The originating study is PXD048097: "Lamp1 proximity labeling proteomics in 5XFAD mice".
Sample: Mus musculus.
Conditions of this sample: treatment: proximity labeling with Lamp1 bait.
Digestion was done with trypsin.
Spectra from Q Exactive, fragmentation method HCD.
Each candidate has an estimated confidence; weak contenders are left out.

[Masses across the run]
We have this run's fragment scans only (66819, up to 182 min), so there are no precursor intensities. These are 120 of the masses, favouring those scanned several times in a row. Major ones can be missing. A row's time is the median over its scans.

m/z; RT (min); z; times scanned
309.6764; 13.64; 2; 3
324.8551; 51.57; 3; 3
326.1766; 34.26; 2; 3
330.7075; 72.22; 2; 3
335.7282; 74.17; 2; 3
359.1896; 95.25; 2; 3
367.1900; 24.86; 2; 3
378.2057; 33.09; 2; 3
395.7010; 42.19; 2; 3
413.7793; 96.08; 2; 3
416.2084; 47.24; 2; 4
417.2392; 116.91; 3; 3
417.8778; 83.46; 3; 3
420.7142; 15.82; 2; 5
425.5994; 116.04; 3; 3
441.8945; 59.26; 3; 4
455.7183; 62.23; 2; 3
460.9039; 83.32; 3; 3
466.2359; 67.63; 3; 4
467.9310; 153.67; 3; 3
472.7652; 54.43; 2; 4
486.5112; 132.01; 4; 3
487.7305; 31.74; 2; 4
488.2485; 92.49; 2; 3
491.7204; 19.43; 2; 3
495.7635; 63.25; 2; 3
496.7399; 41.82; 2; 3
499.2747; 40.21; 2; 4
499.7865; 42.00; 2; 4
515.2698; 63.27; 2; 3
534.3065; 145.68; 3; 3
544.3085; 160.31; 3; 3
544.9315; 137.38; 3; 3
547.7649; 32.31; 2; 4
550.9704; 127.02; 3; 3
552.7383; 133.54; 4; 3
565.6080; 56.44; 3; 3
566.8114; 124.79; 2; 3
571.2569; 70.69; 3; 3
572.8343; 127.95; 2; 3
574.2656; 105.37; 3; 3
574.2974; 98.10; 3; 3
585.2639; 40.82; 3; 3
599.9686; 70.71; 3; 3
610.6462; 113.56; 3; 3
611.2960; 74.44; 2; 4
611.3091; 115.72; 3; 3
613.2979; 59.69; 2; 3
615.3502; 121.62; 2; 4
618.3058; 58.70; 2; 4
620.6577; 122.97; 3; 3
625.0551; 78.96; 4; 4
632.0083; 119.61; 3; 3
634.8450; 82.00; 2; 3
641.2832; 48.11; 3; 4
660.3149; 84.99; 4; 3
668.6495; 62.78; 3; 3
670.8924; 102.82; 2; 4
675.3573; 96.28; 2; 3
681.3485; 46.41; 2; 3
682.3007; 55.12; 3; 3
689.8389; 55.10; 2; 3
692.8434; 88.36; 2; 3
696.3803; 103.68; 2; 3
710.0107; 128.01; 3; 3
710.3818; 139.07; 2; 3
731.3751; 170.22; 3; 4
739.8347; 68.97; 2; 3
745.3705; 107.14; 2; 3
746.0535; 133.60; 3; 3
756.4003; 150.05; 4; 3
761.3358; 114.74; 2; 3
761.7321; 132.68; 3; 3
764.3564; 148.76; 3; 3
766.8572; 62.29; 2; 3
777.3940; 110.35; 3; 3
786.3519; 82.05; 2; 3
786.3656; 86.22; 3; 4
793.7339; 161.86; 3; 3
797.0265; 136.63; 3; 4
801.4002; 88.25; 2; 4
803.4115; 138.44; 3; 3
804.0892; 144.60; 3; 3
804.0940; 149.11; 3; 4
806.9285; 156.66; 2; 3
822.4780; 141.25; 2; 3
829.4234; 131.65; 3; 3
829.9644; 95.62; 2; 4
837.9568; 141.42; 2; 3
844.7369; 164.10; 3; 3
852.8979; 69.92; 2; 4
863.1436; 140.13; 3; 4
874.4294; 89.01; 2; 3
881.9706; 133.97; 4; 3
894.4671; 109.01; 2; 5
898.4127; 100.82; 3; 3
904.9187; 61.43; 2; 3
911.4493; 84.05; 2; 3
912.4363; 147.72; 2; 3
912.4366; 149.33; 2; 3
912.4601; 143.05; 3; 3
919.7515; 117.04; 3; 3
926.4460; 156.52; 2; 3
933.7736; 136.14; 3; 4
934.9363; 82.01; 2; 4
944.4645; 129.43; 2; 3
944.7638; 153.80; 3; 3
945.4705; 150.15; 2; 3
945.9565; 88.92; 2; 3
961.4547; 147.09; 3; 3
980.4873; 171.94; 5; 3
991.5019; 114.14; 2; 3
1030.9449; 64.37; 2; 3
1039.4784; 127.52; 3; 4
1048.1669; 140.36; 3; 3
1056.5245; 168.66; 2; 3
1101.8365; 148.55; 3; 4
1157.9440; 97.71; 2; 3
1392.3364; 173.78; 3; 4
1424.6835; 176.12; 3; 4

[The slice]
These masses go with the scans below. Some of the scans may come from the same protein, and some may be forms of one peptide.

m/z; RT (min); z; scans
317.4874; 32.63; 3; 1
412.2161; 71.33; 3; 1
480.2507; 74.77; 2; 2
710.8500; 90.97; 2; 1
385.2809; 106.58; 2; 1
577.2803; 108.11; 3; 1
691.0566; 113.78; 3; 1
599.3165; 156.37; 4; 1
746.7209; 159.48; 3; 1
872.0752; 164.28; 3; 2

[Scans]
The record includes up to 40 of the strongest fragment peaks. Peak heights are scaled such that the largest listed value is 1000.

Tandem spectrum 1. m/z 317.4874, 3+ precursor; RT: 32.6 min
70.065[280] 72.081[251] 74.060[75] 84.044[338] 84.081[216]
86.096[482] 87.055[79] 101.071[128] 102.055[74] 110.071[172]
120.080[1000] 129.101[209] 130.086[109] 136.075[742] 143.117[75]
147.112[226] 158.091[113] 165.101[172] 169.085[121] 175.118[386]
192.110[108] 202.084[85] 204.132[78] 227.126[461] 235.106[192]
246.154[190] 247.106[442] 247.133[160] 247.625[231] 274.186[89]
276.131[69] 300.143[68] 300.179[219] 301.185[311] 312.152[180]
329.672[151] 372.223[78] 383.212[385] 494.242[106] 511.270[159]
Peptide candidates:
1) EYFQHAR	99%
Protein: Phytanoyl-CoA hydroxylase-interacting protein (Phyhip, Q8K0S0)
Peaks accounted for: imm. E-H2O 84.044; imm. Q 101.071; a_1 102.055; imm. H 110.071; imm. F 120.080; imm. Y 136.075; y_1-NH3 158.091; y_1 175.118; y_3^2+ 192.110; y_2 246.154; y_4-NH3^2+ 247.625; internal FQ 276.131; y_5^2+ 329.672; y_3 383.212; y_4-NH3 494.242; y_4 511.270

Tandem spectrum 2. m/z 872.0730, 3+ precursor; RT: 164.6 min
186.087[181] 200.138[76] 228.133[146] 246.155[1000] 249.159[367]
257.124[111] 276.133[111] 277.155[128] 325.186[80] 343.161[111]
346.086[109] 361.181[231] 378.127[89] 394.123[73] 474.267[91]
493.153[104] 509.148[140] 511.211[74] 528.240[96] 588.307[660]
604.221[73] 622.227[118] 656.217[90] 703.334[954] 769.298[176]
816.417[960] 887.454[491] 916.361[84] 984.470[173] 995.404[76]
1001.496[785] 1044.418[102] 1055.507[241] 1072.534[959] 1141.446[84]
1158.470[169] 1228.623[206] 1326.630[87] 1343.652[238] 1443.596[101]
Peptide candidates:
1) IYDDDFFQNLDGVANALDNIDAR	99%
Protein: Ubiquitin-like modifier-activating enzyme 1 (Uba1, Q02053)
Peaks accounted for: internal AN 186.087; internal NL-CO 200.138; internal NL 228.133; y_2 246.155; a_2 249.159; internal ANA 257.124; internal FQ 276.133; b_2 277.155; y_6-H2O^2+ 343.161; internal DDD 346.086; y_3 361.181; internal DDF 378.127; internal YDD 394.123; y_4 474.267; internal DDDF 493.153; internal YDDD 509.148; y_5 588.307; b_5-H2O 604.221; b_5 622.227; y_6 703.334; b_6 769.298; y_7 816.417; y_8 887.454; b_7 916.361; y_9-NH3 984.470; y_9 1001.496; b_8 1044.418; y_10-NH3 1055.507; y_10 1072.534; b_9-NH3 1141.446; b_9 1158.470; y_12 1228.623; y_13-NH3 1326.630; y_13 1343.652; b_12 1443.596

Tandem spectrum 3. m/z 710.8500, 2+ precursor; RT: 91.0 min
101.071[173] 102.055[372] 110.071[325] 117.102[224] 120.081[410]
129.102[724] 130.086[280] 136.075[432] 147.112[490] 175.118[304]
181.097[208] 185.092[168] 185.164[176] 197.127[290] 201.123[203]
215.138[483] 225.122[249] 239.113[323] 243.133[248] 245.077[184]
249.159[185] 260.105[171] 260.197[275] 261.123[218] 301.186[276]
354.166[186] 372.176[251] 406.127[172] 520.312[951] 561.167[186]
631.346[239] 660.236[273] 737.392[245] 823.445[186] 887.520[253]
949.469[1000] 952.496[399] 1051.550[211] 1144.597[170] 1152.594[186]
Peptide candidates:
1) THC[Trioxidation]GNVLQPYLK	85%
Protein: Phytanoyl-CoA hydroxylase-interacting protein (Phyhip, Q8K0S0)
Peaks accounted for: imm. Q 101.071; imm. H 110.071; y_1-H2O 129.102; y_1-NH3 130.086; imm. Y 136.075; y_1 147.112; b_2 239.113; y_2 260.197; y_4 520.312; b_5 561.167; y_5-NH3 631.346; b_6 660.236

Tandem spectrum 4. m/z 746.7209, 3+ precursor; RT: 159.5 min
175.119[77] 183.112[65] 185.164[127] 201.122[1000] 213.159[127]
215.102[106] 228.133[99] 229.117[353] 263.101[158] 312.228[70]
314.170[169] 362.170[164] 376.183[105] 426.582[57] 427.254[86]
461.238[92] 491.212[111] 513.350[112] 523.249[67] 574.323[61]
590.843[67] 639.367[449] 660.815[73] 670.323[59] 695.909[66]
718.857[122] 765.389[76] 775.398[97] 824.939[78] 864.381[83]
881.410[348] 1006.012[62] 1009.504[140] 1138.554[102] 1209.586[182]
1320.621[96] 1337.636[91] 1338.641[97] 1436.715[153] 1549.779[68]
Peptide candidates:
1) DLFDVVIVQAEKPNFFNDK	99%
Protein: 5'-nucleotidase domain-containing protein 3 (Nt5dc3, Q3UHB1)
Peaks accounted for: internal VI-CO 185.164; a_2 201.122; internal VI 213.159; internal DV 215.102; internal VQ 228.133; b_2 229.117; internal FD 263.101; internal VVI 312.228; internal DVV 314.170; internal FDV 362.170; b_3 376.183; internal DVVI 427.254; internal FDVV 461.238; b_4 491.212; y_4 523.249; y_11-NH3^2+ 660.815; y_5 670.323; y_12^2+ 718.857; y_13^2+ 775.398; y_14^2+ 824.939; y_7-NH3 864.381; y_7 881.410; y_8 1009.504; y_9 1138.554; y_10 1209.586; y_11-NH3 1320.621; y_11 1337.636; y_11 isotope 1338.641; y_12 1436.715; y_13 1549.779

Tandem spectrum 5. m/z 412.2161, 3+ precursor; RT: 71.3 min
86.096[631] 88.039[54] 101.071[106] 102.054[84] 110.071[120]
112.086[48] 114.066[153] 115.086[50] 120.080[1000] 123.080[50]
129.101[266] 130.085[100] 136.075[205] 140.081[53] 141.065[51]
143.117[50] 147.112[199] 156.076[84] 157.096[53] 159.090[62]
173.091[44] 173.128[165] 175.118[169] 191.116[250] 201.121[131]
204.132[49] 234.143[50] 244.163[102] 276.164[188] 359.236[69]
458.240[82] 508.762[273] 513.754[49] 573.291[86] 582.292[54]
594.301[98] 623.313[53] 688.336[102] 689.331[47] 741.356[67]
Peptide candidates:
1) AFTARPWETR	99%
Protein: NADH-ubiquinone oxidoreductase 75 kDa subunit, mitochondrial (Ndufs1, Q91VD9)
Peaks accounted for: imm. E 102.054; imm. R-NH3 112.086; imm. F 120.080; imm. W 159.090; internal TA 173.091; y_1 175.118; a_2 191.116; y_2 276.164; y_7^2+ 458.240; y_8^2+ 508.762; y_9-H2O^2+ 573.291; y_9^2+ 582.292; y_5 688.336

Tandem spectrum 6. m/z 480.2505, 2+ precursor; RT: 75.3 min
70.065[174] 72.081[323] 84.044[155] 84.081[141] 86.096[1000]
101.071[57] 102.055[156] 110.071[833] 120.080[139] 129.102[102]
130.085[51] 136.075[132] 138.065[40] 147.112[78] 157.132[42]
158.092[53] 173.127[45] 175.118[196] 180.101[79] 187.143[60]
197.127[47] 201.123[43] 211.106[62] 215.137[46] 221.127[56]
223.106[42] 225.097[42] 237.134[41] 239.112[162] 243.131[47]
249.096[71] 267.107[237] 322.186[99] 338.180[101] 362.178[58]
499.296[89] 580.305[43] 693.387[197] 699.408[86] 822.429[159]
Peptide candidates: no reliable match

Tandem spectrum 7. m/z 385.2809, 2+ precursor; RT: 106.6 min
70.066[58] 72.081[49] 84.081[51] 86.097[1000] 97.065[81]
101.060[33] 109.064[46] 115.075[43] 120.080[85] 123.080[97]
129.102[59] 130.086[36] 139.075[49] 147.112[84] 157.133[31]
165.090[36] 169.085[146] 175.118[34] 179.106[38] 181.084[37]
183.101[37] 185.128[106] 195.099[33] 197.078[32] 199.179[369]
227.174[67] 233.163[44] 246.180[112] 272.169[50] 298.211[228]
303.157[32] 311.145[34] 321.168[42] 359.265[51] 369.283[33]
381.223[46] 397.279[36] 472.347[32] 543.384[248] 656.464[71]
Peptide candidates:
1) LIALLVK	99%
Protein: CCR4-NOT transcription complex subunit 1 (Cnot1, Q6ZQ08) (or a close relative)
Peaks accounted for: imm. V 72.081; imm. K-NH3 84.081; imm. L/I 86.097; y_1-H2O 129.102; y_1-NH3 130.086; y_1 147.112; internal IA-CO 157.133; internal IA 185.128; a_2 199.179; b_2 227.174; y_2 246.180; b_3 298.211; y_3 359.265; internal ALLV 397.279; y_4 472.347; y_5 543.384; y_6 656.464

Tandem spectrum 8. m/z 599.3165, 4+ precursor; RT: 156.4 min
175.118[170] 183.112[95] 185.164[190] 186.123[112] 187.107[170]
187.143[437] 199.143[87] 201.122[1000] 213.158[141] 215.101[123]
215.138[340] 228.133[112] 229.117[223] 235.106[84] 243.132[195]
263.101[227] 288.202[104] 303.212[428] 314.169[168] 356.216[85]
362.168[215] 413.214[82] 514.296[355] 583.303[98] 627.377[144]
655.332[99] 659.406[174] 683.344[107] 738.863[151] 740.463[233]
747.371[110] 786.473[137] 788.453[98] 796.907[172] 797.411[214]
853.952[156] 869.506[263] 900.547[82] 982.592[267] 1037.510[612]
Relative to scan 4, this peptide measures about 156.10 Da heavier. The peaks in common include scan 4's b_2. Shifted by that mass, divided by the ion's charge: scan 4's y_7 to 1037.510 (y_8 here), y_12^2+ to 796.907 (y_13^2+ here).
Peptide candidates:
1) DLFDVVIVQAEKPNFFNDKR	90%
Protein: 5'-nucleotidase domain-containing protein 3 (Nt5dc3, Q3UHB1)
Peaks accounted for: y_1 175.118; a_2 201.122; b_2 229.117; y_2 303.212; internal DVV 314.169; internal FDV 362.168; y_9^2+ 583.303; y_11^2+ 683.344; y_12-NH3^2+ 738.863; y_12^2+ 747.371; y_13^2+ 796.907; y_13^2+ isotope 797.411; y_8 1037.510
Probable co-eluting peptide: TLLELIPELR, 2+, precursor 598.87. Ions: b_2 215.138; y_2 288.202; y_4 514.296; y_5 627.377; y_6 740.463; y_7 869.506; y_8 982.592

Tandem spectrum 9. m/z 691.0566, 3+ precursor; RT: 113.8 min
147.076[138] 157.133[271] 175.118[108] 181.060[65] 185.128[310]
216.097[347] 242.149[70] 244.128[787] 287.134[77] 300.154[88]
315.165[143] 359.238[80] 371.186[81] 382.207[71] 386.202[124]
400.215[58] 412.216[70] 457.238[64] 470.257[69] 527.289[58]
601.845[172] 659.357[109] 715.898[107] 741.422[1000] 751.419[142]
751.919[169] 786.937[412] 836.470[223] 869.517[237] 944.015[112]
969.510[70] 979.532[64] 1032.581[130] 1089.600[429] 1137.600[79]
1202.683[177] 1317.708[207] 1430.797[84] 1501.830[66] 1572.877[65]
Peptide candidates:
1) IASQVAALDLGYKPGVEAIR	99%
Protein: NADH-ubiquinone oxidoreductase 75 kDa subunit, mitochondrial (Ndufs1, Q91VD9)
Peaks accounted for: a_2 157.133; y_1 175.118; b_2 185.128; internal SQ 216.097; internal VAA 242.149; internal ASQ 287.134; internal ALD 300.154; internal SQV 315.165; y_3 359.238; b_4-H2O 382.207; internal ASQV 386.202; b_4 400.215; y_11^2+ 601.845; y_12^2+ 659.357; y_13^2+ 715.898; y_7 741.422; y_14^2+ 751.419; y_14^2+ isotope 751.919; y_15^2+ 786.937; y_16^2+ 836.470; y_8 869.517; y_18^2+ 944.015; y_19^2+ 979.532; y_9 1032.581; y_10 1089.600; y_11 1202.683; y_12 1317.708; y_13 1430.797; y_14 1501.830; y_15 1572.877

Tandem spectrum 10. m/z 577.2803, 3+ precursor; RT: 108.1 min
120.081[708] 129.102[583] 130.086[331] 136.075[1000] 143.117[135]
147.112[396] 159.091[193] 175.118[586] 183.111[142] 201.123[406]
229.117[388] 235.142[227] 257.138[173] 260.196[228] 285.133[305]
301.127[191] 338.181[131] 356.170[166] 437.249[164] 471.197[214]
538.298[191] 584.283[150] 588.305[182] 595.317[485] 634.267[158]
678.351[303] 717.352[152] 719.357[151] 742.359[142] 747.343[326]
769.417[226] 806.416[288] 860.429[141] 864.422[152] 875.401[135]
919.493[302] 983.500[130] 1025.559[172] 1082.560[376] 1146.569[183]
Peptide candidates:
1) IDAFHYIQM[Oxidation]GTVYR	90%
Protein: 5'-nucleotidase domain-containing protein 3 (Nt5dc3, Q3UHB1)
Peaks accounted for: imm. F 120.081; imm. Y 136.075; y_1 175.118; a_2 201.123; b_2 229.117; internal FH-CO 257.138; internal FH 285.133; internal HY 301.127; y_2 338.181; internal AFH 356.170; y_3 437.249; internal DAFH 471.197; y_4 538.298; b_5 584.283; y_5 595.317; y_6-CH4SO 678.351; y_6 742.359; b_6 747.343; y_7-CH4SO 806.416; b_7 860.429; y_8-CH4SO 919.493; y_8 983.500; y_9-CH4SO 1082.560; y_9 1146.569

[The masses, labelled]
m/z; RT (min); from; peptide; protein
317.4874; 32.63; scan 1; EYFQHAR; Phyhip
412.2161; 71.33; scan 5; AFTARPWETR; Ndufs1
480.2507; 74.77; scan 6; unassigned; -
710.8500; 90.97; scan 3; THC[Trioxidation]GNVLQPYLK; Phyhip
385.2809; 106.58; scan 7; LIALLVK; Cnot1 (or a close relative)
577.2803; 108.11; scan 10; IDAFHYIQM[Oxidation]GTVYR; Nt5dc3
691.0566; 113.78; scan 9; IASQVAALDLGYKPGVEAIR; Ndufs1
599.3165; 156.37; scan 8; DLFDVVIVQAEKPNFFNDKR; Nt5dc3
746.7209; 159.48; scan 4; DLFDVVIVQAEKPNFFNDK; Nt5dc3
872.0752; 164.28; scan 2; IYDDDFFQNLDGVANALDNIDAR; Uba1

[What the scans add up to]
- Scans 1 and 3: 2 peptides of Phytanoyl-CoA hydroxylase-interacting protein (Phyhip, Q8K0S0). These scans cover residues 147-165 of its 330 residues.
- Scans 4, 8 and 10: 3 peptides of 5'-nucleotidase domain-containing protein 3 (Nt5dc3, Q3UHB1). These scans cover residues 160-173 and 318-337 of its 546 residues.
- Scans 5 and 9: 2 peptides of NADH-ubiquinone oxidoreductase 75 kDa subunit, mitochondrial (Ndufs1, Q91VD9). These scans cover residues 237-246 and 519-538 of its 727 residues.